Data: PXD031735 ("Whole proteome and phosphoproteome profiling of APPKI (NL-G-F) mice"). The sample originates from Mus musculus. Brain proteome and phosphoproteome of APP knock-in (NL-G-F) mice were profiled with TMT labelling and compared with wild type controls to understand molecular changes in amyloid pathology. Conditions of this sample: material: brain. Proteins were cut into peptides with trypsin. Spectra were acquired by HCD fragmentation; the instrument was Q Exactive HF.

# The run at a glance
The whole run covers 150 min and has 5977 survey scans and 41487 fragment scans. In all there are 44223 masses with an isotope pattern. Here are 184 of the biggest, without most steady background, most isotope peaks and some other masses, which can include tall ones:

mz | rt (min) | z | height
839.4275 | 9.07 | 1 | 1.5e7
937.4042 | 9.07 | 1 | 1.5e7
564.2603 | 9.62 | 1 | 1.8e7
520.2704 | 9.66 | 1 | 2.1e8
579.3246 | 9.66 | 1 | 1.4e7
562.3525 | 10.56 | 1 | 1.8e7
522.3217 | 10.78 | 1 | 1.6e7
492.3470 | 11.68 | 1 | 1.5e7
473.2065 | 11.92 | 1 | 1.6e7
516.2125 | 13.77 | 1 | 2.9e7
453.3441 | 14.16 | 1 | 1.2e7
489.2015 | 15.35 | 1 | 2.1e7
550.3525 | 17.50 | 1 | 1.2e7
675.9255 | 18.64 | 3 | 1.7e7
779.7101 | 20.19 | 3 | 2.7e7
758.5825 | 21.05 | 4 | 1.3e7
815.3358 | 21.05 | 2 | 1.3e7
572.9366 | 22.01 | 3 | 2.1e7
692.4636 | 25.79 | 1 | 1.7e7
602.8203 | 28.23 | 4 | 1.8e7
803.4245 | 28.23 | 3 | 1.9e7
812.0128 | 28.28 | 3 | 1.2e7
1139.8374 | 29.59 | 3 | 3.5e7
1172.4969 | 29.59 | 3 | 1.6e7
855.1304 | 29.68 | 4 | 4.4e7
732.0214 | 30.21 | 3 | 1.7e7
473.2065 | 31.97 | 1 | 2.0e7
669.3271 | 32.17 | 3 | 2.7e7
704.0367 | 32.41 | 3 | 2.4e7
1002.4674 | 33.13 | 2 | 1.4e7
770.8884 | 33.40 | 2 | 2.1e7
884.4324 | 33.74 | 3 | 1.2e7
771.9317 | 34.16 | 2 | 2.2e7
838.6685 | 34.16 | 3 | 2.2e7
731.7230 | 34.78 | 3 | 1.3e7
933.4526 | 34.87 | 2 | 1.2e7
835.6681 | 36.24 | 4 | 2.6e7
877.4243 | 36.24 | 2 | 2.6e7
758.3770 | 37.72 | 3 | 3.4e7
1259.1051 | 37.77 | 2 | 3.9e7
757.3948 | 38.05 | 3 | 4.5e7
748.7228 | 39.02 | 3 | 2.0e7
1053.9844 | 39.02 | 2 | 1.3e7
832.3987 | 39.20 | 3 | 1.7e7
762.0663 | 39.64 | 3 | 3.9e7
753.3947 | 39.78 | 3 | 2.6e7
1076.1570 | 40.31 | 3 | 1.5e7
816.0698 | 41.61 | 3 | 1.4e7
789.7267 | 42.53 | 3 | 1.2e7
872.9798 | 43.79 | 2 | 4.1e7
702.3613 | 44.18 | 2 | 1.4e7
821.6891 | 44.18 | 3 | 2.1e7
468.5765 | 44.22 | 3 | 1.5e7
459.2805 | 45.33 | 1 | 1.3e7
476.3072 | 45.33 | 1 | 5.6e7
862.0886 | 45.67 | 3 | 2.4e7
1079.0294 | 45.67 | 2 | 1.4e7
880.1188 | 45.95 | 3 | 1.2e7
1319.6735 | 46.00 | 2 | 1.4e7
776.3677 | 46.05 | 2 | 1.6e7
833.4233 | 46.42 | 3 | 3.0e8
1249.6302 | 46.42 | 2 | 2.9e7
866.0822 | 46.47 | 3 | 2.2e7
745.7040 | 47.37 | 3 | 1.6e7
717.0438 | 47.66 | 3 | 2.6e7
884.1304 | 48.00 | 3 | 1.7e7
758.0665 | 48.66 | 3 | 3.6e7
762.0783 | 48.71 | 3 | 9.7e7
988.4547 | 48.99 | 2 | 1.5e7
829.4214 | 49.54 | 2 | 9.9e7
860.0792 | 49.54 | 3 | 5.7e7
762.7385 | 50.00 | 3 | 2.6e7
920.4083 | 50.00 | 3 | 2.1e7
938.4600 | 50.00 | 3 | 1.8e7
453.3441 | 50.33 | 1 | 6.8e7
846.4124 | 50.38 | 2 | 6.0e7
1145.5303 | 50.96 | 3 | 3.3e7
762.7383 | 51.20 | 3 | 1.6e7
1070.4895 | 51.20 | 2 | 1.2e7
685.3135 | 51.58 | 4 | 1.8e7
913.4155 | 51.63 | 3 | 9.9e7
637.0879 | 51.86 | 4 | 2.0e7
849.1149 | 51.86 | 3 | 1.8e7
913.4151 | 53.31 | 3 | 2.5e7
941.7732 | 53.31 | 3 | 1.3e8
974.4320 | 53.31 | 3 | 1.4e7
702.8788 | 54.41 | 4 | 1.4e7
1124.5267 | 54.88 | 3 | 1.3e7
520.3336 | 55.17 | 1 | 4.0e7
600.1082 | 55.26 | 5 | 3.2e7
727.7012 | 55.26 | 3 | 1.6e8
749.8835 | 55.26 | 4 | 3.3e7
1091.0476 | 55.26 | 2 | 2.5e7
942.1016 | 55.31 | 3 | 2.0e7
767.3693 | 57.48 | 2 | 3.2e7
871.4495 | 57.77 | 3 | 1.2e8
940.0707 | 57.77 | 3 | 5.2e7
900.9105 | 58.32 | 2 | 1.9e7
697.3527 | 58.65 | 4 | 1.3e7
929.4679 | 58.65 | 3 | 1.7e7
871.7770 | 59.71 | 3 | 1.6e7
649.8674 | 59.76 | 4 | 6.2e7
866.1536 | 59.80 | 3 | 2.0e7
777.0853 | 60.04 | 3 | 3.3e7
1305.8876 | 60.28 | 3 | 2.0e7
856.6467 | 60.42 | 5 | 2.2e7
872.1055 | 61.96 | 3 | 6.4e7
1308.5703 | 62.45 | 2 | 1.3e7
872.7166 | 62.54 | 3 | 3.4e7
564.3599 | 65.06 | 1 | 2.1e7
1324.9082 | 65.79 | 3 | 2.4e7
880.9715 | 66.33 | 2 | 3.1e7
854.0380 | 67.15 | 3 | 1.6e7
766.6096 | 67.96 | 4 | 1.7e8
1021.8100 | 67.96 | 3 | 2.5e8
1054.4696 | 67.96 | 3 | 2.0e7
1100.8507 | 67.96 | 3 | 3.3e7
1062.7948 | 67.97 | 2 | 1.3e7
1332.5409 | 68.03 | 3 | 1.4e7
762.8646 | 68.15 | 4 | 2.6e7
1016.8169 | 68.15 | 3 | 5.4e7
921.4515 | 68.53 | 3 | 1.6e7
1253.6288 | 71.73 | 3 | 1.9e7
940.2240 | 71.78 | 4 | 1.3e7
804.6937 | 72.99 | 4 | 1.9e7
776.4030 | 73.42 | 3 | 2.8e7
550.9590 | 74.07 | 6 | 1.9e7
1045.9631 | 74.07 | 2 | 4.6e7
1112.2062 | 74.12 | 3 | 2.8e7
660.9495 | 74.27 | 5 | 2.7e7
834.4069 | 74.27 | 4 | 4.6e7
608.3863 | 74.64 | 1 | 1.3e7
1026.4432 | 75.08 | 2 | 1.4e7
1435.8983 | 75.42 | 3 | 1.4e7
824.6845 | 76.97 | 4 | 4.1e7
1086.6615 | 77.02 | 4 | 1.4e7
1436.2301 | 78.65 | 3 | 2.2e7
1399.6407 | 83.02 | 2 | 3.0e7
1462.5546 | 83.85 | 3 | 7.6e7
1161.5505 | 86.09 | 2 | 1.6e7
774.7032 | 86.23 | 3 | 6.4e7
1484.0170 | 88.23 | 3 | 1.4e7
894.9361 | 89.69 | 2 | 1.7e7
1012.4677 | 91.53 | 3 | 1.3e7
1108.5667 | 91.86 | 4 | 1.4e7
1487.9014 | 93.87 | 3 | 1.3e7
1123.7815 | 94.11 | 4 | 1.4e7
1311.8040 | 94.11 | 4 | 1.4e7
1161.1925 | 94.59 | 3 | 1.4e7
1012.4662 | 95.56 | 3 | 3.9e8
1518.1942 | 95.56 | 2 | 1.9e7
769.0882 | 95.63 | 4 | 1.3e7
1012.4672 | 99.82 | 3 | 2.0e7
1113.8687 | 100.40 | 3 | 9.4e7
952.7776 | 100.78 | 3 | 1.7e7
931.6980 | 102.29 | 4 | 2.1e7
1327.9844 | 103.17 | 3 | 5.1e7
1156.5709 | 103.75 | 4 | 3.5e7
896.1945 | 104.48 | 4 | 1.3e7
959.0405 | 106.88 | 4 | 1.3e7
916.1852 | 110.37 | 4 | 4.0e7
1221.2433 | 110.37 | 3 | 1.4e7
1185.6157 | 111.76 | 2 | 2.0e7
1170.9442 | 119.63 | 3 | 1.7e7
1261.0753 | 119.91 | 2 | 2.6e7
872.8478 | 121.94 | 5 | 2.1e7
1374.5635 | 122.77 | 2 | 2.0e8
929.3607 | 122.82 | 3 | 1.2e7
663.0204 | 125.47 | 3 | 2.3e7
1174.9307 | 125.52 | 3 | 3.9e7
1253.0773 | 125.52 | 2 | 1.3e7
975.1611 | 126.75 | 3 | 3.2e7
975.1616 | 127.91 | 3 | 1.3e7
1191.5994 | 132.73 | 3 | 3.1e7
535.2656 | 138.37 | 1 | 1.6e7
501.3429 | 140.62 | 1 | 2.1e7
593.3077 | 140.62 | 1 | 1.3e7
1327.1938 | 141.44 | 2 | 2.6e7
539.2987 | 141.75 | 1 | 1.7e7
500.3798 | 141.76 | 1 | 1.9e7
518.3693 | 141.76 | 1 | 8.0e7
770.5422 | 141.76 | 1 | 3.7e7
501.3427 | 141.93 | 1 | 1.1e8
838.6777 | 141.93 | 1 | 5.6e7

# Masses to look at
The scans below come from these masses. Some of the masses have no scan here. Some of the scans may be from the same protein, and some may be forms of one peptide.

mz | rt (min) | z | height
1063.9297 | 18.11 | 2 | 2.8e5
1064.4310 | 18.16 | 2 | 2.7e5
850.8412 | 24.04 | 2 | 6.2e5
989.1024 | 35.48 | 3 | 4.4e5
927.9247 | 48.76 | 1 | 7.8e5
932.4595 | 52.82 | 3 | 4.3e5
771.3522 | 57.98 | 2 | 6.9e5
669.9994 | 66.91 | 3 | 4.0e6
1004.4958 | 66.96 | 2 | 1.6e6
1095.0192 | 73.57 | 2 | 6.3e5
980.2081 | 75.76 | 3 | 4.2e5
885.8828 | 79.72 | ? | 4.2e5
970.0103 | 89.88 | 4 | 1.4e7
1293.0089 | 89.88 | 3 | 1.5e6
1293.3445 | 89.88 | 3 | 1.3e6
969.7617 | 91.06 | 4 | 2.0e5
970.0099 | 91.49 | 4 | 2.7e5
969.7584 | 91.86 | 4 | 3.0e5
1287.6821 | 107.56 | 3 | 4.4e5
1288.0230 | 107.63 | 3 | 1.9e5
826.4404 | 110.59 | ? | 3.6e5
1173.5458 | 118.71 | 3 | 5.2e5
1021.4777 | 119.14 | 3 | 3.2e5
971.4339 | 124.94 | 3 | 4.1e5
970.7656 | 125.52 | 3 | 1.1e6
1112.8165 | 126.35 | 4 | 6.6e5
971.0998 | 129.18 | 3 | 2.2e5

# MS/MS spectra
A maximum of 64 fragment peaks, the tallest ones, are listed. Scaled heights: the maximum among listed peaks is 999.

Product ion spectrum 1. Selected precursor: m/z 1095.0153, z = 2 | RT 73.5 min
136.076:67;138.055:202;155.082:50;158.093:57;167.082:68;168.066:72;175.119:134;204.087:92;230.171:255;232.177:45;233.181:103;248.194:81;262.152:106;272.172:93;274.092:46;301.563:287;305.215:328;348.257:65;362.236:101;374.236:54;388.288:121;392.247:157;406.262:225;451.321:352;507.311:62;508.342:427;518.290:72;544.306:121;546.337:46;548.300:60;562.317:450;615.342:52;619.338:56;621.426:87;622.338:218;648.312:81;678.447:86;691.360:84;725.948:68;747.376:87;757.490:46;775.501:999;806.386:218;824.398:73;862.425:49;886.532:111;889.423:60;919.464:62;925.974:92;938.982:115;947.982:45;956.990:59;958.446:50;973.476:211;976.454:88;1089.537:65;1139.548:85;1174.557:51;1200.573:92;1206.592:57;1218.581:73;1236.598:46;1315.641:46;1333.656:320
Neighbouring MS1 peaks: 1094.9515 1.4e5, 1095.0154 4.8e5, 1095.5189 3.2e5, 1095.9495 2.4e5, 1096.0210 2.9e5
Best match: [TMTpro]-TTDSDT[Phospho]S[Phospho]IEPGLGK[TMTpro]
Confidence: 60%
Also possible: [TMTpro]-TTDS[Phospho]DT[Phospho]SIEPGLGK[TMTpro] (20%); [TMTpro]-TTDS[Phospho]DTS[Phospho]IEPGLGK[TMTpro] (15%)
The fragments leave the site open.
From: Histamine H1 receptor (Hrh1, P70174)
Marked peaks, assuming the first:
775.501 → y5
508.342 → y2
451.321 → y1
305.215 → tag ion
406.262 → b1
806.386 → b5-H2O
622.338 → b3
886.532 → y6-H2O
621.426 → y3
678.447 → y4
691.360 → b4-H2O
824.398 → b5
507.311 → b2

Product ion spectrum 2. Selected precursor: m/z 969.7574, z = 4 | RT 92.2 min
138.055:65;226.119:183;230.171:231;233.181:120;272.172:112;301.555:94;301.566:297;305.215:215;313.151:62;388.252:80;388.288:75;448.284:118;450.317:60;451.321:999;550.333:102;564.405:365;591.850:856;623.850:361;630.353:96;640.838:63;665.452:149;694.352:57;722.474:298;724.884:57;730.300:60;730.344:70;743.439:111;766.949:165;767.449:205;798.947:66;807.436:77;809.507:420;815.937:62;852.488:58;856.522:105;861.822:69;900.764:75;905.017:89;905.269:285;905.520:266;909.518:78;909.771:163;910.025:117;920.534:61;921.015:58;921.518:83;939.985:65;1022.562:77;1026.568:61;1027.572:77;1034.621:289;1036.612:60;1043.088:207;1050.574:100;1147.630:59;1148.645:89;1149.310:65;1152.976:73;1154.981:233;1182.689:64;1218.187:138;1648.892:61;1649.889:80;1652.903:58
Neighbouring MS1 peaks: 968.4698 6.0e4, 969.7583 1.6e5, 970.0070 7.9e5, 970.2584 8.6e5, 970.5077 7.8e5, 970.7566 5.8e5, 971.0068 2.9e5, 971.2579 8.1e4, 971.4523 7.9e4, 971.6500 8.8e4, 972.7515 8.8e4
Best match: [TMTpro]-M[Oxidation]NQLLSRT[Phospho]PALS[Phospho]PQRPLTTQQPQSGTLK[TMTpro]
Confidence: 60%
Also possible: [TMTpro]-M[Oxidation]NQLLS[Phospho]RTPALS[Phospho]PQRPLTTQQPQSGTLK[TMTpro] (10%); [TMTpro]-M[Oxidation]NQLLSRT[Phospho]PALSPQRPLT[Phospho]TQQPQSGTLK[TMTpro] (5%); [TMTpro]-M[Oxidation]NQLLSRT[Phospho]PALSPQRPLTT[Phospho]QQPQSGTLK[TMTpro] (5%)
The fragments leave the site open.
From: Synapsin-2 (Syn2, Q64332)
Marked peaks, assuming the first:
451.321 → y1
809.507 → y5
564.405 → y2
623.850 → b8-H3PO4 2+
722.474 → y4
1034.621 → y7
305.215 → tag ion
665.452 → y3
743.439 → b4-CH4SO
856.522 → b5-CH4SO
630.353 → b3-CH4SO
921.518 → y14-NH3 2+
807.436 → b4
313.151 → int. PQS
694.352 → b3

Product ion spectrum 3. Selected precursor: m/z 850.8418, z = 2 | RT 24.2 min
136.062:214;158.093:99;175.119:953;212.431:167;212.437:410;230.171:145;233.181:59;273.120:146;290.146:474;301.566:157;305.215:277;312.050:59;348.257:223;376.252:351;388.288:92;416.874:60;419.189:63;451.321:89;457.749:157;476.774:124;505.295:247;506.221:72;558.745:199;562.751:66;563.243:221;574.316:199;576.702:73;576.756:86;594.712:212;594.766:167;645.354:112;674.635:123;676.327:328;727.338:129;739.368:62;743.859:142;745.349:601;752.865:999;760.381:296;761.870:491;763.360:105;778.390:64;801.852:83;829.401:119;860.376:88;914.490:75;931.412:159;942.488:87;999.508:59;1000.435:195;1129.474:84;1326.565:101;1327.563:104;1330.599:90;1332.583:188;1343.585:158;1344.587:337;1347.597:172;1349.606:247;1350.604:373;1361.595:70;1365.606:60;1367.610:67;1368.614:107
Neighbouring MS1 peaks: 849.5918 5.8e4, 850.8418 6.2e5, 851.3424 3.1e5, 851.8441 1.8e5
Best match: [TMTpro]-AES[Phospho]ADS[Phospho]LGSEDR
Confidence: 99%
From: Anillin (Anln, Q8K298)
Marked peaks:
175.119 → y1
745.349 → y7-H3PO4
290.146 → y2
376.252 → b1
676.327 → y6
760.381 → b5-H3PO4
305.215 → tag ion
505.295 → b2
348.257 → a1
563.243 → y5
574.316 → b3-H3PO4
931.412 → y9-H3PO4
273.120 → y2-NH3
645.354 → b4-H3PO4
158.093 → y1-NH3
860.376 → y8-H3PO4
801.852 → p-H3PO4 2+
506.221 → y4
419.189 → y3

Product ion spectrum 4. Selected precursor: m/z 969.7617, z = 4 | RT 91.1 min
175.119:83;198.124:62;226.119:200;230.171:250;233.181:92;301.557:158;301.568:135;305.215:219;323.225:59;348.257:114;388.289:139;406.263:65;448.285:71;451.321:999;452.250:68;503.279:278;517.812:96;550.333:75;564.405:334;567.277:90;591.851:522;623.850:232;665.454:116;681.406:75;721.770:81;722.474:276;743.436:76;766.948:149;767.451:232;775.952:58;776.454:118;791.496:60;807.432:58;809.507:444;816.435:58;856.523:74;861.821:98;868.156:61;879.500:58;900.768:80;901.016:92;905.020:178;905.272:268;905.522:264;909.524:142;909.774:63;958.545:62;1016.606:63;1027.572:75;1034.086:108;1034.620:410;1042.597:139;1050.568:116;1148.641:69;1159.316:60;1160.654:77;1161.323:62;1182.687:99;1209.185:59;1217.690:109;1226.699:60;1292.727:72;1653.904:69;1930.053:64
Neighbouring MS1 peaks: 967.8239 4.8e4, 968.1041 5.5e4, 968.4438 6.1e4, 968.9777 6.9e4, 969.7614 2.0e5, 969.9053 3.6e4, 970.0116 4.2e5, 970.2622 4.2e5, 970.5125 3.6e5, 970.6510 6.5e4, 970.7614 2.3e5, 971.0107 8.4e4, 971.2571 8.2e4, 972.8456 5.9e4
Best match: [TMTpro]-M[Oxidation]NQLLSRT[Phospho]PALS[Phospho]PQRPLTTQQPQSGTLK[TMTpro]
Confidence: 70%
Also possible: [TMTpro]-M[Oxidation]NQLLS[Phospho]RTPALS[Phospho]PQRPLTTQQPQSGTLK[TMTpro] (15%)
The fragments leave the site open.
From: Synapsin-2 (Syn2, Q64332)
Marked peaks, assuming the first:
451.321 → y1
809.507 → y5
1034.620 → y7
564.405 → y2
722.474 → y4
623.850 → b8-H3PO4 2+
305.215 → tag ion
1042.597 → y16 2+
665.454 → y3
1217.690 → y20-H3PO4 2+
1034.086 → y16-NH3 2+
517.812 → y7 2+
743.436 → b4-CH4SO
856.523 → b5-CH4SO
452.250 → b1
1016.606 → y7-H2O
791.496 → y5-H2O
807.432 → b4

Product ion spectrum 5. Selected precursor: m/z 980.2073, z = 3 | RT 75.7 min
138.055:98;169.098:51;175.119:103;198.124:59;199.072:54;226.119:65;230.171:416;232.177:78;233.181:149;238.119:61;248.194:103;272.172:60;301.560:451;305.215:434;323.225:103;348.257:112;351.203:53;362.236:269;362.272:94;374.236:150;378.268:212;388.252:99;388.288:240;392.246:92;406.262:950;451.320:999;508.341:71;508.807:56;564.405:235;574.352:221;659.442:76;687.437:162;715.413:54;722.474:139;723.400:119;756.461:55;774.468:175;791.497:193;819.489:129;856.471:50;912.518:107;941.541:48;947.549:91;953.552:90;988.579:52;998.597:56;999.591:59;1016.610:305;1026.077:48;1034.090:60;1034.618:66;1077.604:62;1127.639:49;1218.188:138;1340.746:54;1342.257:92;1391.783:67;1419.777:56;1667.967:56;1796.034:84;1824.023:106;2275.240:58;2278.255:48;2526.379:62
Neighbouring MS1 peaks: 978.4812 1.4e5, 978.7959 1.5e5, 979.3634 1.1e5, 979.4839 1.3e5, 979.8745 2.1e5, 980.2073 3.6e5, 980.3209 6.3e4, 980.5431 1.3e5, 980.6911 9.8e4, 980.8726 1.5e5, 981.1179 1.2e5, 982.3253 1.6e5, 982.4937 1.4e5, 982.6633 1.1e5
Best match: [TMTpro]-TPALSPQRPLTTQQPQS[Phospho]GTLK[TMTpro] via the M+1 peak
Confidence: 95%
From: Synapsin-2 (Syn2, Q64332)
Marked peaks:
451.320 → y1
406.262 → b1
305.215 → tag ion
1016.610 → y7-H3PO4
564.405 → y2
574.352 → b3
378.268 → a1
791.497 → y5-H3PO4
774.468 → b5
687.437 → b4
722.474 → y4
912.518 → b14 2+
1824.023 → b14
1796.034 → a14
659.442 → a4
226.119 → int. PQ
198.124 → int. PQ-CO
508.807 → y7-H3PO4 2+
756.461 → b5-H2O
169.098 → int. PA

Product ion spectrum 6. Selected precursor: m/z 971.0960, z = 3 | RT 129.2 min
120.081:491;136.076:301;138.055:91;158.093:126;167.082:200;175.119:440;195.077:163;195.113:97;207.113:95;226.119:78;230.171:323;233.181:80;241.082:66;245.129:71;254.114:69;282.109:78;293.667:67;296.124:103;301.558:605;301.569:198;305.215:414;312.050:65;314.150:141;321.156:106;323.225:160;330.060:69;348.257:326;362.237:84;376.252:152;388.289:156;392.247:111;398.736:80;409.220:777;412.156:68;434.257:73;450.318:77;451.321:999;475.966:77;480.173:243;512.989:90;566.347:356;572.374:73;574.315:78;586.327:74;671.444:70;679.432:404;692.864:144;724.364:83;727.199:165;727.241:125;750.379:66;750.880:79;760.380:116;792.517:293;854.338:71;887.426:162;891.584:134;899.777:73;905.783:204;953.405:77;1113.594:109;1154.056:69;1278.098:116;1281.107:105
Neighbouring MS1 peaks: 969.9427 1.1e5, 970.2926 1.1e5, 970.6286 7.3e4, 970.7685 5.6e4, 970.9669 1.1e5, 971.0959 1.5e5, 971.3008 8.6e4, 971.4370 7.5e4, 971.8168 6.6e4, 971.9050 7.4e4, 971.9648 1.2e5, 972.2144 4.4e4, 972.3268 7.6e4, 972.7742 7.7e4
Best match: [TMTpro]-AES[Phospho]ADS[Phospho]LGSEDRDLLYSIDAYR via the M+1 peak
Confidence: 70%
Also possible: [TMTpro]-AES[Phospho]ADSLGS[Phospho]EDRDLLYSIDAYR via the M+1 peak (20%)
The fragments leave the site open.
From: Anillin (Anln, Q8K298)
Marked peaks, assuming the first:
409.220 → y3
175.119 → y1
305.215 → tag ion
348.257 → a1
136.076 → immonium Y
887.426 → y7
376.252 → b1
692.864 → y11 2+
158.093 → y1-NH3
760.380 → b5-H3PO4
1113.594 → y9
321.156 → y2-NH3
724.364 → y6
750.880 → y12 2+ 13C
574.315 → b3-H3PO4
254.114 → y4-NH3 2+
750.379 → y12 2+

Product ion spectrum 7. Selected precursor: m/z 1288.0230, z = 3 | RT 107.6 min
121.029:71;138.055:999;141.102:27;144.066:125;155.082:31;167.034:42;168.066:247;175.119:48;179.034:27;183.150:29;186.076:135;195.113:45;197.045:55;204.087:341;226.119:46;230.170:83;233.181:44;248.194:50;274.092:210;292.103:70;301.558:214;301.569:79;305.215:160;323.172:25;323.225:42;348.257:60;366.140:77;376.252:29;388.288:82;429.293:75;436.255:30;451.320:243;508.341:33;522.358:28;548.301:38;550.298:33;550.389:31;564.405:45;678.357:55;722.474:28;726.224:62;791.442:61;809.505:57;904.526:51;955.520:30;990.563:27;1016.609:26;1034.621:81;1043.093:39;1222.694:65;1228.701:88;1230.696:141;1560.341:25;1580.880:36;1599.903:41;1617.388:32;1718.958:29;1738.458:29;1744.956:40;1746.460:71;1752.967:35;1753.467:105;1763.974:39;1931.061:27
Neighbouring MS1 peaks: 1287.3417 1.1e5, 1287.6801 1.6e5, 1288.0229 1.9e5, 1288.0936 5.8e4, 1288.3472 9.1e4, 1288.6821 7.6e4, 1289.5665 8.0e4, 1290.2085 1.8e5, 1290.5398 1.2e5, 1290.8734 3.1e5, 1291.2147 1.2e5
Best match: [TMTpro]-MNQLLSRT[Phospho]PALSPQRPLTT[Phospho]QQPQSGTLK[TMTpro] via the M+2 peak
Confidence: 20%
Also possible: [TMTpro]-MNQLLSRT[Phospho]PALSPQRPLT[Phospho]TQQPQSGTLK[TMTpro] via the M+2 peak (20%); [TMTpro]-MNQLLSRTPALS[Phospho]PQRPLTT[Phospho]QQPQSGTLK[TMTpro] via the M+2 peak (10%); [TMTpro]-MNQLLSRTPALS[Phospho]PQRPLT[Phospho]TQQPQSGTLK[TMTpro] via the M+2 peak (10%)
The fragments leave the site open.
From: Synapsin-2 (Syn2, Q64332), if the peptide is right
Marked peaks, assuming the first:
451.320 → y1
305.215 → tag ion
1230.696 → b8-H3PO4
1034.621 → y7
791.442 → b4
809.505 → y5
678.357 → b3
904.526 → b5
564.405 → y2
550.298 → b2
436.255 → b1
722.474 → y4
990.563 → b15-H3PO4 2+
1016.609 → y7-H2O

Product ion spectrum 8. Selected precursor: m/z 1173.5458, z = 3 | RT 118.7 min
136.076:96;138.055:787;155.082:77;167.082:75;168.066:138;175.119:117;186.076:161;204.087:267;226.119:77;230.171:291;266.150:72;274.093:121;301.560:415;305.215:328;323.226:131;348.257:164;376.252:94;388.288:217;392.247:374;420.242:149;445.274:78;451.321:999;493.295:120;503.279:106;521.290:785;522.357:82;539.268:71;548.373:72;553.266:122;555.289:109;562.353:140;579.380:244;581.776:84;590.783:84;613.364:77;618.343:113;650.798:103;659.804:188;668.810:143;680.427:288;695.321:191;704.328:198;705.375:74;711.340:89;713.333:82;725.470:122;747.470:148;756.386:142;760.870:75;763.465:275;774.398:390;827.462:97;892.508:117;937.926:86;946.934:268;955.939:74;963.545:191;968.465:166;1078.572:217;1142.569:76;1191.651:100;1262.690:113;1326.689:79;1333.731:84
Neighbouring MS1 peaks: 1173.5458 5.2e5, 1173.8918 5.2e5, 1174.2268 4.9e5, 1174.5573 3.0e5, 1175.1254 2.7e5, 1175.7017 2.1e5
Best match: [TMTpro]-SEPSS[Phospho]PDHGSSAIEQDLAALDAEM[Oxidation]TQK[TMTpro]
Confidence: 90%
From: 1-phosphatidylinositol 4,5-bisphosphate phosphodiesterase beta-1 (Plcb1, Q9Z1B3)
Marked peaks:
451.321 → y1
521.290 → b2
774.398 → b5-H3PO4
392.247 → b1
305.215 → tag ion
680.427 → y3
763.465 → y4-CH4SO
579.380 → y2
1078.572 → y7-CH4SO
963.545 → y6-CH4SO
562.353 → y2-NH3
493.295 → a2
892.508 → y5-CH4SO
1262.690 → y9-CH4SO
618.343 → b3
503.279 → b2-H2O
1191.651 → y8-CH4SO
827.462 → y4
590.783 → b9-H3PO4 2+
1333.731 → y10-CH4SO
713.333 → b12-H3PO4 2+
1326.689 → y9
1142.569 → y7
955.939 → b16-H3PO4 2+
705.375 → b4

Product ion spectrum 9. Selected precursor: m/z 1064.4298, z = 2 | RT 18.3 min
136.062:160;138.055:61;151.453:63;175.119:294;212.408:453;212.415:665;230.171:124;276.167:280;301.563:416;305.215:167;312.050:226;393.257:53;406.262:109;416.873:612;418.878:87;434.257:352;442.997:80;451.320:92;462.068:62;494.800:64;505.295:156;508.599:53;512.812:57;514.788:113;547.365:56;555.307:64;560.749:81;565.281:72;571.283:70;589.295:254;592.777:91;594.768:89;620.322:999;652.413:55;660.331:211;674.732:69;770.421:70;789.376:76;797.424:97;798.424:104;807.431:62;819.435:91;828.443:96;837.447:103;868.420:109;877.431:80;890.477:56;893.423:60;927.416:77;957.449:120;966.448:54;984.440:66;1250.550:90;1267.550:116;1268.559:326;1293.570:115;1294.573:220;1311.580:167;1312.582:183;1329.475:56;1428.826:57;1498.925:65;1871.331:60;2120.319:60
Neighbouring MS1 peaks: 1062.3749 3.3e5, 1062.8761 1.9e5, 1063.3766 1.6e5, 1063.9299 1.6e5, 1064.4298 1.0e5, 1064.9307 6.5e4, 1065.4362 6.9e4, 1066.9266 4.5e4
Best match: [TMTpro]-EADPGET[Phospho]S[Phospho]SEAPSETR via the M+1 peak
Confidence: 35%
Also possible: [TMTpro]-EADPGET[Phospho]SS[Phospho]EAPSETR via the M+1 peak (30%); [TMTpro]-EADPGETS[Phospho]S[Phospho]EAPSETR via the M+1 peak (25%)
The fragments leave the site open.
From: 1-phosphatidylinositol 4,5-bisphosphate phosphodiesterase beta-1 (Plcb1, Q9Z1B3)
Marked peaks, assuming the first:
620.322 → b3
434.257 → b1
175.119 → y1
276.167 → y2
589.295 → y5
660.331 → y6
305.215 → tag ion
505.295 → b2
406.262 → a1
789.376 → y7
571.283 → y5-H2O

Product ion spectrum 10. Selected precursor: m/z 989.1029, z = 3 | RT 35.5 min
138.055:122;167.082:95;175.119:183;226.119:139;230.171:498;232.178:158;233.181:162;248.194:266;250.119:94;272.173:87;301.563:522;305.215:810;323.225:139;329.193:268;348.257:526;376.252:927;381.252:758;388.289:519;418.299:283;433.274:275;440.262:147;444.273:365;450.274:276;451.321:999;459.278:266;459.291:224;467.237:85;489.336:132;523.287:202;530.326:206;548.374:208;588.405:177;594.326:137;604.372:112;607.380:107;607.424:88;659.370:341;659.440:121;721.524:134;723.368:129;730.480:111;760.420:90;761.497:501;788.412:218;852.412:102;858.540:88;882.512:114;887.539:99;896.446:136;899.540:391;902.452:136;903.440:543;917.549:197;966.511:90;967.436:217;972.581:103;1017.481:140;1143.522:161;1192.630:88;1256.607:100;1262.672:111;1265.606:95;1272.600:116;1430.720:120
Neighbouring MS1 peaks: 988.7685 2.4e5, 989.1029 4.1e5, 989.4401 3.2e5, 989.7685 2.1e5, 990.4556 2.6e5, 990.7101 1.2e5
Best match: [TMTpro]-AM[Oxidation]AEEDNGS[Phospho]IGEETDSS[Phospho]PGRK[TMTpro] via the M+1 peak
Confidence: 80%
Also possible: [TMTpro]-AM[Oxidation]AEEDNGS[Phospho]IGEETDS[Phospho]SPGRK[TMTpro] via the M+1 peak (10%)
The fragments leave the site open.
From: Stromal interaction molecule 1 (Stim1, P70302)
Marked peaks, assuming the first:
451.321 → y1
376.252 → b1
305.215 → tag ion
381.252 → y4 2+
903.440 → b6-CH4SO
348.257 → a1
761.497 → y4
659.370 → b4-CH4SO
459.278 → y6-H3PO4 2+
459.291 → b2-CH4SO
788.412 → b5-CH4SO
967.436 → b6
530.326 → b3-CH4SO
523.287 → b2
917.549 → y6-H3PO4
1017.481 → b7-CH4SO
594.326 → b3
723.368 → b4
1262.672 → y9-H3PO4
852.412 → b5
607.424 → y2

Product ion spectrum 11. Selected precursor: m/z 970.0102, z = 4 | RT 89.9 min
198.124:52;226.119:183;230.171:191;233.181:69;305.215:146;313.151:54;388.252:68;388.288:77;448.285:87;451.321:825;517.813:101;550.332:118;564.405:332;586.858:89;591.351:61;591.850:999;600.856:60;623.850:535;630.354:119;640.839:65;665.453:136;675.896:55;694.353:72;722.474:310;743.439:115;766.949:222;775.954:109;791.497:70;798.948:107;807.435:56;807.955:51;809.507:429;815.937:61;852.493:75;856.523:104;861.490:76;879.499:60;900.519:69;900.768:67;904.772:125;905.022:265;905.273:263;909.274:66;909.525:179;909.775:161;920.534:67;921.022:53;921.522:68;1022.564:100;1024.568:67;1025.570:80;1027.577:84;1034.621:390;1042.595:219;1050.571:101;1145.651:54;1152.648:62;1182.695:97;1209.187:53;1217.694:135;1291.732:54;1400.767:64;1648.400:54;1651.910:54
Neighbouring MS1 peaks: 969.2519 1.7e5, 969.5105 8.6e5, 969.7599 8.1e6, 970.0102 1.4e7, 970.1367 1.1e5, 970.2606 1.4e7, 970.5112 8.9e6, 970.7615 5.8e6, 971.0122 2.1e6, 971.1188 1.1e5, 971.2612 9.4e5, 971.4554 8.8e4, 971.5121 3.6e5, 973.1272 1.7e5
Best match: [TMTpro]-M[Oxidation]NQLLSRT[Phospho]PALS[Phospho]PQRPLTTQQPQSGTLK[TMTpro] via the M+1 peak
Confidence: 70%
Also possible: [TMTpro]-M[Oxidation]NQLLS[Phospho]RTPALS[Phospho]PQRPLTTQQPQSGTLK[TMTpro] via the M+1 peak (5%); [TMTpro]-M[Oxidation]NQLLSRT[Phospho]PALSPQRPLT[Phospho]TQQPQSGTLK[TMTpro] via the M+1 peak (5%)
The fragments leave the site open.
From: Synapsin-2 (Syn2, Q64332)
Marked peaks, assuming the first:
451.321 → y1
623.850 → b8-H3PO4 2+
809.507 → y5
1034.621 → y7
564.405 → y2
722.474 → y4
1042.595 → y16 2+
226.119 → int. PQ
305.215 → tag ion
665.453 → y3
1217.694 → y20-H3PO4 2+
630.354 → b3-CH4SO
743.439 → b4-CH4SO
856.523 → b5-CH4SO
517.813 → y7 2+
694.353 → b3
791.497 → y5-H2O
921.522 → y14-NH3 2+
807.435 → b4
1145.651 → b7-H2O
313.151 → int. PQS
198.124 → int. PQ-CO

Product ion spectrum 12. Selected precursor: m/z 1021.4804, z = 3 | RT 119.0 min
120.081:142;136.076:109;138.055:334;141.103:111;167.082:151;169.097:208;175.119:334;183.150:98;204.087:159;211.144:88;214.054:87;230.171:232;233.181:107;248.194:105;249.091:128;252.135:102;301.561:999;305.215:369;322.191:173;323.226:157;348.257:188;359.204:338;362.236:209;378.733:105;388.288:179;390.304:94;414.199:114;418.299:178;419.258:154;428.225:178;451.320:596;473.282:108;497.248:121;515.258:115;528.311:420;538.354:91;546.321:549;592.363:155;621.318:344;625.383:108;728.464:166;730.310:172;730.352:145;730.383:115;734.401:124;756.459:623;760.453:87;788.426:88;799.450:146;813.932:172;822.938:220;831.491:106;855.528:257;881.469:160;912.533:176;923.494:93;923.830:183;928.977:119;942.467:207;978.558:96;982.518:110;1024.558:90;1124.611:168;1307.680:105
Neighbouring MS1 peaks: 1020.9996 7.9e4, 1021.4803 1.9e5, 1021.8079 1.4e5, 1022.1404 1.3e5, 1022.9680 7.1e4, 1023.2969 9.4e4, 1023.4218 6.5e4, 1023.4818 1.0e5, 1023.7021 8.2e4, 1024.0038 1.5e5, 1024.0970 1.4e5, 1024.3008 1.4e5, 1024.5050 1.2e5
Best match: [TMTpro]-NSDLFTVLS[Phospho]RSS[Phospho]S[Phospho]PDLSSSSK[TMTpro]
Confidence: 25%
Also possible: [TMTpro]-NSDLFTVLS[Phospho]RS[Phospho]SS[Phospho]PDLSSSSK[TMTpro] (25%); [TMTpro]-NSDLFTVLSRS[Phospho]S[Phospho]S[Phospho]PDLSSSSK[TMTpro] (20%); [TMTpro]-NSDLFTVLS[Phospho]RS[Phospho]S[Phospho]SPDLSSSSK[TMTpro] (5%)
The fragments leave the site open.
From: Protein furry homolog (Fry, E9Q8I9), if the peptide is right
Marked peaks, assuming the first:
451.320 → y1
305.215 → tag ion
621.318 → b3
912.533 → y6
1124.611 → y8
881.469 → b5
419.258 → b1
799.450 → y5
120.081 → immonium F
734.401 → b4
982.518 → b6
625.383 → y3
538.354 → y2

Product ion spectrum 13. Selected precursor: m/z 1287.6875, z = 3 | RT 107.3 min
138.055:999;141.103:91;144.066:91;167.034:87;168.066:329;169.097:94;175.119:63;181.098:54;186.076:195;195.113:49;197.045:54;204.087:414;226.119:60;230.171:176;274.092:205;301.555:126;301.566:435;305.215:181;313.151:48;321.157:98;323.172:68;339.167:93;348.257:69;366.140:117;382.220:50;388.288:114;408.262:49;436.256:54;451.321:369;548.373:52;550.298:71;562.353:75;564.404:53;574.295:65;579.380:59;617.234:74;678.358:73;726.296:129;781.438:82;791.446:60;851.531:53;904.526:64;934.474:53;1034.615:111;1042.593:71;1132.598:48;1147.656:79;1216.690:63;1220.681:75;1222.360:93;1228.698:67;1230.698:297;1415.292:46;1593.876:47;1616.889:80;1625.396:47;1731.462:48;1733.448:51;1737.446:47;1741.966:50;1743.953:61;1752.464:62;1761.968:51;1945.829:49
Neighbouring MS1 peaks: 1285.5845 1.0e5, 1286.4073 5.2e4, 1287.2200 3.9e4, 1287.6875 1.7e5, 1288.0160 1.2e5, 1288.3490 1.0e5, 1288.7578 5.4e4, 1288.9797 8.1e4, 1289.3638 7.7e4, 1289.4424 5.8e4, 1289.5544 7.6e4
Best match: [TMTpro]-MNQLLSRT[Phospho]PALS[Phospho]PQRPLTTQQPQSGTLK[TMTpro] via the M+1 peak
Confidence: 80%
From: Synapsin-2 (Syn2, Q64332), if the peptide is right
Marked peaks:
451.321 → y1
1230.698 → b8-H3PO4
305.215 → tag ion
1034.615 → y7
1147.656 → b7
678.358 → b3
550.298 → b2
1042.593 → y16 2+
904.526 → b5
791.446 → b4
436.256 → b1
564.404 → y2
408.262 → a1

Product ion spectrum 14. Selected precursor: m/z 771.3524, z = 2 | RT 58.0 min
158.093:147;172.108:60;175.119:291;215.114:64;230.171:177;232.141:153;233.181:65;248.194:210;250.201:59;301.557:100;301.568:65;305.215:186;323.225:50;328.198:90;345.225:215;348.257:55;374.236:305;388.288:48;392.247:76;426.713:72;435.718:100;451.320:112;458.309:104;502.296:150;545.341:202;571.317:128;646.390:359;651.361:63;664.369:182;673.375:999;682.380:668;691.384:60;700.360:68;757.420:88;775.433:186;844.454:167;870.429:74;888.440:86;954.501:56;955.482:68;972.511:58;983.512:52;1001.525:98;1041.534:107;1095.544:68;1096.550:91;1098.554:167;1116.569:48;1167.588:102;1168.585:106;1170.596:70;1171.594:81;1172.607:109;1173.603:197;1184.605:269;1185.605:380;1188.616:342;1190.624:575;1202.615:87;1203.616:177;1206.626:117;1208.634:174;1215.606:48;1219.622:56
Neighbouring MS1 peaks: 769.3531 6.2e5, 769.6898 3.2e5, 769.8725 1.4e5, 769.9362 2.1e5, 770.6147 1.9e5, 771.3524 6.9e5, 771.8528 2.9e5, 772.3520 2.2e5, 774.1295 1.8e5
Best match: [TMTpro]-S[Phospho]QS[Phospho]ETSLLGR
Confidence: 99%
From: Dapper homolog 3 (Dact3, Q0PHV7)
Marked peaks:
646.390 → y6
175.119 → y1
345.225 → y3
545.341 → y5
775.433 → y7
305.215 → tag ion
844.454 → y8-H3PO4
232.141 → y2
502.296 → b2-H3PO4
158.093 → y1-NH3
458.309 → y4
328.198 → y3-NH3
757.420 → y7-H2O
215.114 → y2-NH3
972.511 → y9-H3PO4

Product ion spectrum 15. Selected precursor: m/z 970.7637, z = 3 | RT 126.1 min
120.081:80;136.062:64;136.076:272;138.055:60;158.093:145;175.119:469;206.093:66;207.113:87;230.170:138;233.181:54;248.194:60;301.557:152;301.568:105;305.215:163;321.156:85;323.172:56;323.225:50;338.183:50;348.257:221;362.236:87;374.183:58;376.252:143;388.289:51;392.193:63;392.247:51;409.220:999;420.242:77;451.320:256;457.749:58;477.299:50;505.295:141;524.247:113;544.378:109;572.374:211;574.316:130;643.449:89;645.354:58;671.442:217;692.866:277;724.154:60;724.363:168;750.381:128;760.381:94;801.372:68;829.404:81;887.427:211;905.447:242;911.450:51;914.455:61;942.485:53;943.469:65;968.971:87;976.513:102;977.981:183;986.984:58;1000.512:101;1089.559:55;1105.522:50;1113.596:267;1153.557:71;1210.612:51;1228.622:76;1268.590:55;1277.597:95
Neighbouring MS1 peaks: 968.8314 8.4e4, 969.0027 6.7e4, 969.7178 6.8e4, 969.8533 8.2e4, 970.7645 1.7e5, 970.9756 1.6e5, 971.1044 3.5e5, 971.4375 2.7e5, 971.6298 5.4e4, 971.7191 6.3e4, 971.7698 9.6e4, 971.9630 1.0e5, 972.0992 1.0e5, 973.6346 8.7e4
Compared with scan 3, the neutral mass is about 1209.60 Da heavier. Shared peaks include scan 3's b1, b2 and y1.
Best match: [TMTpro]-AES[Phospho]ADS[Phospho]LGSEDRDLLYSIDAYR
Confidence: 95%
From: Anillin (Anln, Q8K298)
Marked peaks:
409.220 → y3
175.119 → y1
692.866 → y11 2+
136.076 → immonium Y
1113.596 → y9
348.257 → a1
887.427 → y7
977.981 → y17-H3PO4 2+
724.363 → y6
305.215 → tag ion
158.093 → y1-NH3
376.252 → b1
505.295 → b2
574.316 → b3-H3PO4
750.381 → y12 2+
524.247 → y4
1000.512 → y8
760.381 → b5-H3PO4
321.156 → y2-NH3
1228.622 → y10
943.469 → y16 2+
392.193 → y3-NH3
645.354 → b4-H3PO4
1210.612 → y10-H2O
338.183 → y2
477.299 → a2

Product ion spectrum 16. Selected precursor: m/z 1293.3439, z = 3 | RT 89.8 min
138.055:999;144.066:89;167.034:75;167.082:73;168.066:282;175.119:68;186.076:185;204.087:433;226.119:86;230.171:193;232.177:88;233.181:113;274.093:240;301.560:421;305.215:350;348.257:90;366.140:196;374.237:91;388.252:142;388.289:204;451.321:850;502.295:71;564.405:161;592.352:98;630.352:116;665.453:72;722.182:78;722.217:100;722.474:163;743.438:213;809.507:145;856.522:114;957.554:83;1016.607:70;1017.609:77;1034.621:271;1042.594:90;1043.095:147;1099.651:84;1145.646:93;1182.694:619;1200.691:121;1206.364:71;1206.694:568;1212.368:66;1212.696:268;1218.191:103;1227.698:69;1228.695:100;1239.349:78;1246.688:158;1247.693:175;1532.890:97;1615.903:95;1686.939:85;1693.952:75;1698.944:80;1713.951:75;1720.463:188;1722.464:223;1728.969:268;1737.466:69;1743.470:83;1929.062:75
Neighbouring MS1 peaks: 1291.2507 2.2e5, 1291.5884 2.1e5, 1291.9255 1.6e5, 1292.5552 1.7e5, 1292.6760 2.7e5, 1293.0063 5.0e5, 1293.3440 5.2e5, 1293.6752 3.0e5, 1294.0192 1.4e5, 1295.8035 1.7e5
Best match: [TMTpro]-M[Oxidation]NQLLSRT[Phospho]PALS[Phospho]PQRPLTTQQPQSGTLK[TMTpro] via the M+2 peak
Confidence: 55%
Also possible: [TMTpro]-M[Oxidation]NQLLS[Phospho]RTPALS[Phospho]PQRPLTTQQPQSGTLK[TMTpro] via the M+2 peak (20%); [TMTpro]-M[Oxidation]NQLLS[Phospho]RT[Phospho]PALSPQRPLTTQQPQSGTLK[TMTpro] via the M+2 peak (5%)
The fragments leave the site open.
From: Synapsin-2 (Syn2, Q64332)
Marked peaks, assuming the first:
451.321 → y1
305.215 → tag ion
1034.621 → y7
743.438 → b4-CH4SO
1247.693 → b8-H3PO4 13C
722.474 → y4
564.405 → y2
1246.688 → b8-H3PO4
1043.095 → y16 2+ 13C
809.507 → y5
630.352 → b3-CH4SO
856.522 → b5-CH4SO
1145.646 → b7-H2O
1042.594 → y16 2+
1099.651 → b7-CH4SO
1017.609 → y7-H2O 13C
665.453 → y3
502.295 → b2-CH4SO
1016.607 → y7-H2O

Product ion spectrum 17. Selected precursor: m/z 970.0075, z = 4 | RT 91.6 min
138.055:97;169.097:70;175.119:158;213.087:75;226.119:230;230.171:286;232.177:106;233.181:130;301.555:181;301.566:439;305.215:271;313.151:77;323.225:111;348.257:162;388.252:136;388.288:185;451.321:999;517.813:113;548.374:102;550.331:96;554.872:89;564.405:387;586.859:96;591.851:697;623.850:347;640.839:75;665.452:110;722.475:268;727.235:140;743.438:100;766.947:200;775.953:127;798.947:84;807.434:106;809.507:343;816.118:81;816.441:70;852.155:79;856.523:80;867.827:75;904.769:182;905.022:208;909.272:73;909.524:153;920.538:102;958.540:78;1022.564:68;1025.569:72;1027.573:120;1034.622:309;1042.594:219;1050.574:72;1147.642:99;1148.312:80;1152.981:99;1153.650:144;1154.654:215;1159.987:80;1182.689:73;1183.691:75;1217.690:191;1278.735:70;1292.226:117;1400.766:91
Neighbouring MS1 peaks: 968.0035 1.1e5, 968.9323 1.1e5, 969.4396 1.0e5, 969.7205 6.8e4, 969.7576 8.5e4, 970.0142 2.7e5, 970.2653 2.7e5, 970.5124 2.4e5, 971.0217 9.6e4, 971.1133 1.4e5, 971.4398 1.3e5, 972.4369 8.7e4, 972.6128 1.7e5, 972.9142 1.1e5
Best match: [TMTpro]-M[Oxidation]NQLLSRT[Phospho]PALS[Phospho]PQRPLTTQQPQSGTLK[TMTpro] via the M+1 peak
Confidence: 70%
Also possible: [TMTpro]-M[Oxidation]NQLLS[Phospho]RTPALS[Phospho]PQRPLTTQQPQSGTLK[TMTpro] via the M+1 peak (15%)
The fragments leave the site open.
From: Synapsin-2 (Syn2, Q64332)
Marked peaks, assuming the first:
451.321 → y1
564.405 → y2
623.850 → b8-H3PO4 2+
809.507 → y5
1034.622 → y7
305.215 → tag ion
722.475 → y4
1042.594 → y16 2+
1217.690 → y20-H3PO4 2+
517.813 → y7 2+
665.452 → y3
807.434 → b4
920.538 → y6-NH3
743.438 → b4-CH4SO
856.523 → b5-CH4SO
313.151 → int. PQS

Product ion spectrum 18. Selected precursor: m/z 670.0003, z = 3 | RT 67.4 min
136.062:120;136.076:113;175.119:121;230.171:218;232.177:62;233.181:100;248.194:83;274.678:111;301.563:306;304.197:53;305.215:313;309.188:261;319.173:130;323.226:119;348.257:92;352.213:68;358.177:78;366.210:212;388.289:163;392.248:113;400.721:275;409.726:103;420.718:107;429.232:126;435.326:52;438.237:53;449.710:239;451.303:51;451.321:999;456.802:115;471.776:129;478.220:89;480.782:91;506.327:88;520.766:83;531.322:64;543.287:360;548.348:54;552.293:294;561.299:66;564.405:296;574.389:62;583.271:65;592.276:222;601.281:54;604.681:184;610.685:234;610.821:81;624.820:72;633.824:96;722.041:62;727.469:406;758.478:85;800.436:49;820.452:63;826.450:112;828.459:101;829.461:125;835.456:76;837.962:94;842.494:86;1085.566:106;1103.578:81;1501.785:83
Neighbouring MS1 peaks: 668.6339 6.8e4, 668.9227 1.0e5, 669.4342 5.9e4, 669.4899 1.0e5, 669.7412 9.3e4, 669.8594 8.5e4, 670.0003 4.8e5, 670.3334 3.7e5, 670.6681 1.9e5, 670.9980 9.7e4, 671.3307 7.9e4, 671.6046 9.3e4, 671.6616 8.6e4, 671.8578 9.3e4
Best match: [TMTpro]-SRS[Phospho]NS[Phospho]GLDYIK[TMTpro]
Confidence: 95%
From: Histamine H1 receptor (Hrh1, P70174)
Marked peaks:
451.321 → y1
727.469 → y3
305.215 → tag ion
564.405 → y2
309.188 → b3-H3PO4 2+
449.710 → b5-H3PO4 2+
592.276 → b8-H3PO4 2+
366.210 → b4-H3PO4 2+
136.076 → immonium Y
392.248 → b1
274.678 → b2 2+
478.220 → b6-H3PO4 2+
842.494 → y4
358.177 → b3 2+
531.322 → b2-NH3
548.348 → b2

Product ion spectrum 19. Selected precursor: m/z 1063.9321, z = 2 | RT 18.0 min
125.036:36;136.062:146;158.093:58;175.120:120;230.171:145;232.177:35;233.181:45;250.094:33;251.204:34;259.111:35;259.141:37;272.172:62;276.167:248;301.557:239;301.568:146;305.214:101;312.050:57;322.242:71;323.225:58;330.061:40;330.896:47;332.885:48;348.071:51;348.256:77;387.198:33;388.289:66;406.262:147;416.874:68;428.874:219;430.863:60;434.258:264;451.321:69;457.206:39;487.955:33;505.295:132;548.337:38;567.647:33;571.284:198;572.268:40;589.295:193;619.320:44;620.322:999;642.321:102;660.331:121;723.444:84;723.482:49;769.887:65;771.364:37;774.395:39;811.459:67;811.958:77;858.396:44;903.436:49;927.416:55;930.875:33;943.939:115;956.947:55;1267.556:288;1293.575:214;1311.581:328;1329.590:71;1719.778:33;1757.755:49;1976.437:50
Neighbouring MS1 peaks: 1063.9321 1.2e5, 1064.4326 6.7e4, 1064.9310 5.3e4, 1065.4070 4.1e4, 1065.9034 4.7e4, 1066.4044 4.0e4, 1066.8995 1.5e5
Best match: [TMTpro]-EADPGETS[Phospho]S[Phospho]EAPSETR
Confidence: 60%
Also possible: [TMTpro]-EADPGET[Phospho]SS[Phospho]EAPSETR (35%)
The fragments leave the site open.
From: 1-phosphatidylinositol 4,5-bisphosphate phosphodiesterase beta-1 (Plcb1, Q9Z1B3)
Marked peaks, assuming the first:
620.322 → b3
434.258 → b1
276.167 → y2
571.284 → y5-H2O
589.295 → y5
406.262 → a1
505.295 → b2
660.331 → y6
175.120 → y1
642.321 → y6-H2O
305.214 → tag ion
158.093 → y1-NH3
903.436 → b6
858.396 → y8-H3PO4
572.268 → y5-NH3
774.395 → b5
259.141 → y2-NH3
771.364 → y7-H2O
387.198 → y3-H2O

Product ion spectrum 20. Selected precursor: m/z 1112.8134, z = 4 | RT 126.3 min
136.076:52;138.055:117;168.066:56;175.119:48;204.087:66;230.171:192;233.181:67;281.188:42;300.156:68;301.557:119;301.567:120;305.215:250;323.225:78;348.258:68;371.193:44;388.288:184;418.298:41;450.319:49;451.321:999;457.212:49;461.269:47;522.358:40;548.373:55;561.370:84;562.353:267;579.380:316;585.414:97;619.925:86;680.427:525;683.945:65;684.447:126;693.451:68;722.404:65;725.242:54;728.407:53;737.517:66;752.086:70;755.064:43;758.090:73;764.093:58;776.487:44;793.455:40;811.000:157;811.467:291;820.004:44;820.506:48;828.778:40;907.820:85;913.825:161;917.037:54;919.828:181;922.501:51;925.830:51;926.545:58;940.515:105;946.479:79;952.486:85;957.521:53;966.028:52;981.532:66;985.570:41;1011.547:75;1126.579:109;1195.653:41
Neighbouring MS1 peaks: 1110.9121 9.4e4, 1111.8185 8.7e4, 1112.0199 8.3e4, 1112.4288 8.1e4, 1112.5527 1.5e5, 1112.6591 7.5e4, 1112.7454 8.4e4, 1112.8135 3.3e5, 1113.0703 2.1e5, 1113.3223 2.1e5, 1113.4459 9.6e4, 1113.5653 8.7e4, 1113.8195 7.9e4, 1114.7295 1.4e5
Best match: [TMTpro]-K[TMTpro]K[TMTpro]S[Phospho]EPSS[Phospho]PDHGSSAIEQDLAALDAEMTQK[TMTpro] via the M+1 peak
Confidence: 55%
Also possible: [TMTpro]-K[TMTpro]K[TMTpro]S[Phospho]EPSSPDHGS[Phospho]SAIEQDLAALDAEMTQK[TMTpro] via the M+1 peak (10%); [TMTpro]-K[TMTpro]K[TMTpro]S[Phospho]EPSSPDHGSS[Phospho]AIEQDLAALDAEMTQK[TMTpro] via the M+1 peak (10%); [TMTpro]-K[TMTpro]K[TMTpro]SEPS[Phospho]S[Phospho]PDHGSSAIEQDLAALDAEMTQK[TMTpro] via the M+1 peak (5%)
The fragments leave the site open.
From: 1-phosphatidylinositol 4,5-bisphosphate phosphodiesterase beta-1 (Plcb1, Q9Z1B3)
Marked peaks, assuming the first:
451.321 → y1
680.427 → y3
579.380 → y2
811.467 → y4
562.353 → y2-NH3
305.215 → tag ion
684.447 → b4-H3PO4 2+
1126.579 → y7
940.515 → y5
585.414 → b2 2+
619.925 → b3-H3PO4 2+
561.370 → y2-H2O
1011.547 → y6
300.156 → int. DLA
737.517 → b1
966.028 → b9-H3PO4 2+
922.501 → y5-H2O
371.193 → int. IEQ
776.487 → b6-H3PO4 2+
793.455 → y4-H2O

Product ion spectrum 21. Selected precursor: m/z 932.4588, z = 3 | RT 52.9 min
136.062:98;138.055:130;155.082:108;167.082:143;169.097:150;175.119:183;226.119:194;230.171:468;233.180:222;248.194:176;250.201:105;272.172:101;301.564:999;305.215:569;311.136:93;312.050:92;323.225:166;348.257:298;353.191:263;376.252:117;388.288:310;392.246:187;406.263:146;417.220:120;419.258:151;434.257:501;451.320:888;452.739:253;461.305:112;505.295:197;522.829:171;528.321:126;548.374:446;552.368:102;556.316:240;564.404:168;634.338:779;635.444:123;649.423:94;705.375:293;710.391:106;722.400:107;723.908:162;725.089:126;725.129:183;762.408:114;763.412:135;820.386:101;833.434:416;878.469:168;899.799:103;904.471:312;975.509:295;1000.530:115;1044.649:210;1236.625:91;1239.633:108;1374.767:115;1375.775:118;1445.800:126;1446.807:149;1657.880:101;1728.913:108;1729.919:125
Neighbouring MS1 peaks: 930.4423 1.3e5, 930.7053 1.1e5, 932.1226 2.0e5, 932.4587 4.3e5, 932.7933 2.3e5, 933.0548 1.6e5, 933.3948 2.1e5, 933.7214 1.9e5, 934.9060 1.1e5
Best match: [TMTpro]-EAEAQAAM[Oxidation]EANSEGS[Phospho]LTRPK[TMTpro] via the M+1 peak
Confidence: 70%
Also possible: [TMTpro]-EAEAQAAM[Oxidation]EANSEGSLT[Phospho]RPK[TMTpro] via the M+1 peak (30%)
The fragments leave the site open.
From: Complexin-1 (Cplx1, P63040)
Marked peaks, assuming the first:
451.320 → y1
634.338 → b3
305.215 → tag ion
434.257 → b1
548.374 → y2
833.434 → b5
904.471 → b6
975.509 → b7
705.375 → b4
1044.649 → y7-H3PO4
505.295 → b2
522.829 → y7-H3PO4 2+
1446.807 → y11-H3PO4 13C
406.263 → a1
1445.800 → y11-H3PO4
1375.775 → y10-H3PO4 13C
1374.767 → y10-H3PO4

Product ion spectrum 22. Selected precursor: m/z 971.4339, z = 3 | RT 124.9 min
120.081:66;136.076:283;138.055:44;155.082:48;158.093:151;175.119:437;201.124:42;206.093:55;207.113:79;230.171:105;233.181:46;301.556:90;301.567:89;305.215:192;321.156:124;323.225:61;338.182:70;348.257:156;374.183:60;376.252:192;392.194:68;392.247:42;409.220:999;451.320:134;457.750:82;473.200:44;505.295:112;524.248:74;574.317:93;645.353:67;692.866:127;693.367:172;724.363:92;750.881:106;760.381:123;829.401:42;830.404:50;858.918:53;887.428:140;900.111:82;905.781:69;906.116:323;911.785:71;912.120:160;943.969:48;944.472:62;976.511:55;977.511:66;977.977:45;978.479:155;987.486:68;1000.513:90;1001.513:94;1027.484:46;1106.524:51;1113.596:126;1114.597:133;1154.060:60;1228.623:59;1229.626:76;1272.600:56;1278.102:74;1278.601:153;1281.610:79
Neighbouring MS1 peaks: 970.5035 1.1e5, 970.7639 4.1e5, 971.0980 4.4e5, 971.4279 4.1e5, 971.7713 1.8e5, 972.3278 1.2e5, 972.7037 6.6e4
Best match: [TMTpro]-AES[Phospho]ADSLGS[Phospho]EDRDLLYSIDAYR via the M+2 peak
Confidence: 70%
Also possible: [TMTpro]-AES[Phospho]ADS[Phospho]LGSEDRDLLYSIDAYR via the M+2 peak (30%)
The fragments leave the site open.
From: Anillin (Anln, Q8K298)
Marked peaks, assuming the first:
409.220 → y3
175.119 → y1
136.076 → immonium Y
376.252 → b1
305.215 → tag ion
693.367 → y11 2+ 13C
348.257 → a1
978.479 → y17-H3PO4 2+ 13C
158.093 → y1-NH3
887.428 → y7
1114.597 → y9 13C
692.866 → y11 2+
1113.596 → y9
321.156 → y2-NH3
760.381 → b5-H3PO4
505.295 → b2
1001.513 → y8 13C
574.317 → b3-H3PO4
724.363 → y6
1000.513 → y8
1229.626 → y10 13C
524.248 → y4
338.182 → y2
392.194 → y3-NH3
645.353 → b4-H3PO4
1228.623 → y10
977.977 → y17-H3PO4 2+
201.124 → int. SL

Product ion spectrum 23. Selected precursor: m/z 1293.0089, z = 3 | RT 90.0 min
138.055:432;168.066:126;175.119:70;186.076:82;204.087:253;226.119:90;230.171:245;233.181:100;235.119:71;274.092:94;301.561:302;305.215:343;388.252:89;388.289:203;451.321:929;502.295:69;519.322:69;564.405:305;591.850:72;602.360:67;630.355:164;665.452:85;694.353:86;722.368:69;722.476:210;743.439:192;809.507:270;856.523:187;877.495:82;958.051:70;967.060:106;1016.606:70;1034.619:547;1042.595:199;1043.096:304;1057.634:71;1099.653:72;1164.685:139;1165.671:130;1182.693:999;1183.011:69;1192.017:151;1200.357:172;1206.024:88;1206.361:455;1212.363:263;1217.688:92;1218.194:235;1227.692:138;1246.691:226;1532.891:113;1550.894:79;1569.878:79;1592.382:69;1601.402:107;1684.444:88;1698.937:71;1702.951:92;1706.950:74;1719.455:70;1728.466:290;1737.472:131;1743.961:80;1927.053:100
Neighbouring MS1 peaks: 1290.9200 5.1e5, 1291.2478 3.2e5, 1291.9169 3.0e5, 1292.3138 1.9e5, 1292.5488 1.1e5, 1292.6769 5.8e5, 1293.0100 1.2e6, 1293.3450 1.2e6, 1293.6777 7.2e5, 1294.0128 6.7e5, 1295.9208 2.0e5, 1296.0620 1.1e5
Best match: [TMTpro]-M[Oxidation]NQLLSRT[Phospho]PALS[Phospho]PQRPLTTQQPQSGTLK[TMTpro] via the M+1 peak
Confidence: 65%
Also possible: [TMTpro]-M[Oxidation]NQLLS[Phospho]RTPALS[Phospho]PQRPLTTQQPQSGTLK[TMTpro] via the M+1 peak (20%)
The fragments leave the site open.
From: Synapsin-2 (Syn2, Q64332)
Marked peaks, assuming the first:
451.321 → y1
1034.619 → y7
305.215 → tag ion
564.405 → y2
1043.096 → y16 2+ 13C
809.507 → y5
1218.194 → y20-H3PO4 2+ 13C
1246.691 → b8-H3PO4
722.476 → y4
1042.595 → y16 2+
743.439 → b4-CH4SO
856.523 → b5-CH4SO
630.355 → b3-CH4SO
1217.688 → y20-H3PO4 2+
694.353 → b3
665.452 → y3
1099.653 → b7-CH4SO
1016.606 → y7-H2O
502.295 → b2-CH4SO

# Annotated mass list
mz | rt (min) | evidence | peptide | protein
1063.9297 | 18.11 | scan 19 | [TMTpro]-EADPGETS[Phospho]S[Phospho]EAPSETR (site uncertain) | Plcb1
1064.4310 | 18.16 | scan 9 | [TMTpro]-EADPGET[Phospho]S[Phospho]SEAPSETR via the M+1 peak (site uncertain) | Plcb1
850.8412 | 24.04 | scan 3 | [TMTpro]-AES[Phospho]ADS[Phospho]LGSEDR | Anln
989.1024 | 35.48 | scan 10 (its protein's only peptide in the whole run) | [TMTpro]-AM[Oxidation]AEEDNGS[Phospho]IGEETDSS[Phospho]PGRK[TMTpro] via the M+1 peak (site uncertain) | Stim1 (rests on one peptide)
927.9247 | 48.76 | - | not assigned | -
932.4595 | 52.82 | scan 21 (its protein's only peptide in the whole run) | [TMTpro]-EAEAQAAM[Oxidation]EANSEGS[Phospho]LTRPK[TMTpro] via the M+1 peak (site uncertain) | Cplx1 (rests on one peptide)
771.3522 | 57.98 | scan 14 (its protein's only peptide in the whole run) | [TMTpro]-S[Phospho]QS[Phospho]ETSLLGR | Dact3 (rests on one peptide)
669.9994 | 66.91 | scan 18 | [TMTpro]-SRS[Phospho]NS[Phospho]GLDYIK[TMTpro] | Hrh1
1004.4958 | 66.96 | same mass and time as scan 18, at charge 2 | [TMTpro]-SRS[Phospho]NS[Phospho]GLDYIK[TMTpro] | Hrh1
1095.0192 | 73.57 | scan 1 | [TMTpro]-TTDSDT[Phospho]S[Phospho]IEPGLGK[TMTpro] (site uncertain) | Hrh1
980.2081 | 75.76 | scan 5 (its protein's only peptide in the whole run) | [TMTpro]-TPALSPQRPLTTQQPQS[Phospho]GTLK[TMTpro] via the M+1 peak | Syn2 (rests on one peptide)
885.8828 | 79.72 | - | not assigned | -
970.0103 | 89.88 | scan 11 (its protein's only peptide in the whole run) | [TMTpro]-M[Oxidation]NQLLSRT[Phospho]PALS[Phospho]PQRPLTTQQPQSGTLK[TMTpro] via the M+1 peak (site uncertain) | Syn2 (rests on one peptide)
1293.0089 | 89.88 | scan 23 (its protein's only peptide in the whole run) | [TMTpro]-M[Oxidation]NQLLSRT[Phospho]PALS[Phospho]PQRPLTTQQPQSGTLK[TMTpro] via the M+1 peak (site uncertain) | Syn2 (rests on one peptide)
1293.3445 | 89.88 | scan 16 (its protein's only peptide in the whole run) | [TMTpro]-M[Oxidation]NQLLSRT[Phospho]PALS[Phospho]PQRPLTTQQPQSGTLK[TMTpro] via the M+2 peak (site uncertain) | Syn2 (rests on one peptide)
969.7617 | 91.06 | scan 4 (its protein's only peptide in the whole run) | [TMTpro]-M[Oxidation]NQLLSRT[Phospho]PALS[Phospho]PQRPLTTQQPQSGTLK[TMTpro] (site uncertain) | Syn2 (rests on one peptide)
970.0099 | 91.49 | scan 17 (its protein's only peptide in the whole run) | [TMTpro]-M[Oxidation]NQLLSRT[Phospho]PALS[Phospho]PQRPLTTQQPQSGTLK[TMTpro] via the M+1 peak (site uncertain) | Syn2 (rests on one peptide)
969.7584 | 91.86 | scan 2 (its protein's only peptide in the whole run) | [TMTpro]-M[Oxidation]NQLLSRT[Phospho]PALS[Phospho]PQRPLTTQQPQSGTLK[TMTpro] (site uncertain) | Syn2 (rests on one peptide)
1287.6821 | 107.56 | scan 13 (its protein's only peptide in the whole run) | [TMTpro]-MNQLLSRT[Phospho]PALS[Phospho]PQRPLTTQQPQSGTLK[TMTpro] via the M+1 peak (uncertain) | Syn2, if the peptide is right (rests on one peptide)
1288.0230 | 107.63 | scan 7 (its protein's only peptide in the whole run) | [TMTpro]-MNQLLSRT[Phospho]PALSPQRPLTT[Phospho]QQPQSGTLK[TMTpro] via the M+2 peak (only a guess) | Syn2, if the peptide is right (rests on one peptide)
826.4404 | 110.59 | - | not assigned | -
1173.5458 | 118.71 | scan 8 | [TMTpro]-SEPSS[Phospho]PDHGSSAIEQDLAALDAEM[Oxidation]TQK[TMTpro] | Plcb1
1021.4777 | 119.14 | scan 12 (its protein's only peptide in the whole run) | [TMTpro]-NSDLFTVLS[Phospho]RSS[Phospho]S[Phospho]PDLSSSSK[TMTpro] (only a guess) | Fry, if the peptide is right (rests on one peptide)
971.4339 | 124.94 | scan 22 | [TMTpro]-AES[Phospho]ADSLGS[Phospho]EDRDLLYSIDAYR via the M+2 peak (site uncertain) | Anln
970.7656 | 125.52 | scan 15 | [TMTpro]-AES[Phospho]ADS[Phospho]LGSEDRDLLYSIDAYR | Anln
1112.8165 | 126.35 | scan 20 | [TMTpro]-K[TMTpro]K[TMTpro]S[Phospho]EPSS[Phospho]PDHGSSAIEQDLAALDAEMTQK[TMTpro] via the M+1 peak (site uncertain) | Plcb1
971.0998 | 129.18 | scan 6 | [TMTpro]-AES[Phospho]ADS[Phospho]LGSEDRDLLYSIDAYR via the M+1 peak (site uncertain) | Anln

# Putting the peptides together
- Scans 1 and 18: 2 peptides of Histamine H1 receptor (Hrh1, P70174). These scans cover residues 361-374 and 379-389 of its 488 residues.
- Scans 2, 4, 5, 11, 16, 17 and 23: 2 peptides of Synapsin-2 (Syn2, Q64332). These scans cover residues 415-442 of its 586 residues. Scans 7 and 13 may belong here too.
- Scans 3, 6, 15 and 22: 2 peptides of Anillin (Anln, Q8K298). These scans cover residues 651-672 of its 1121 residues.
- Scans 8, 9, 19 and 20: 3 peptides of 1-phosphatidylinositol 4,5-bisphosphate phosphodiesterase beta-1 (Plcb1, Q9Z1B3). These scans cover residues 841-856 and 976-1004 of its 1216 residues.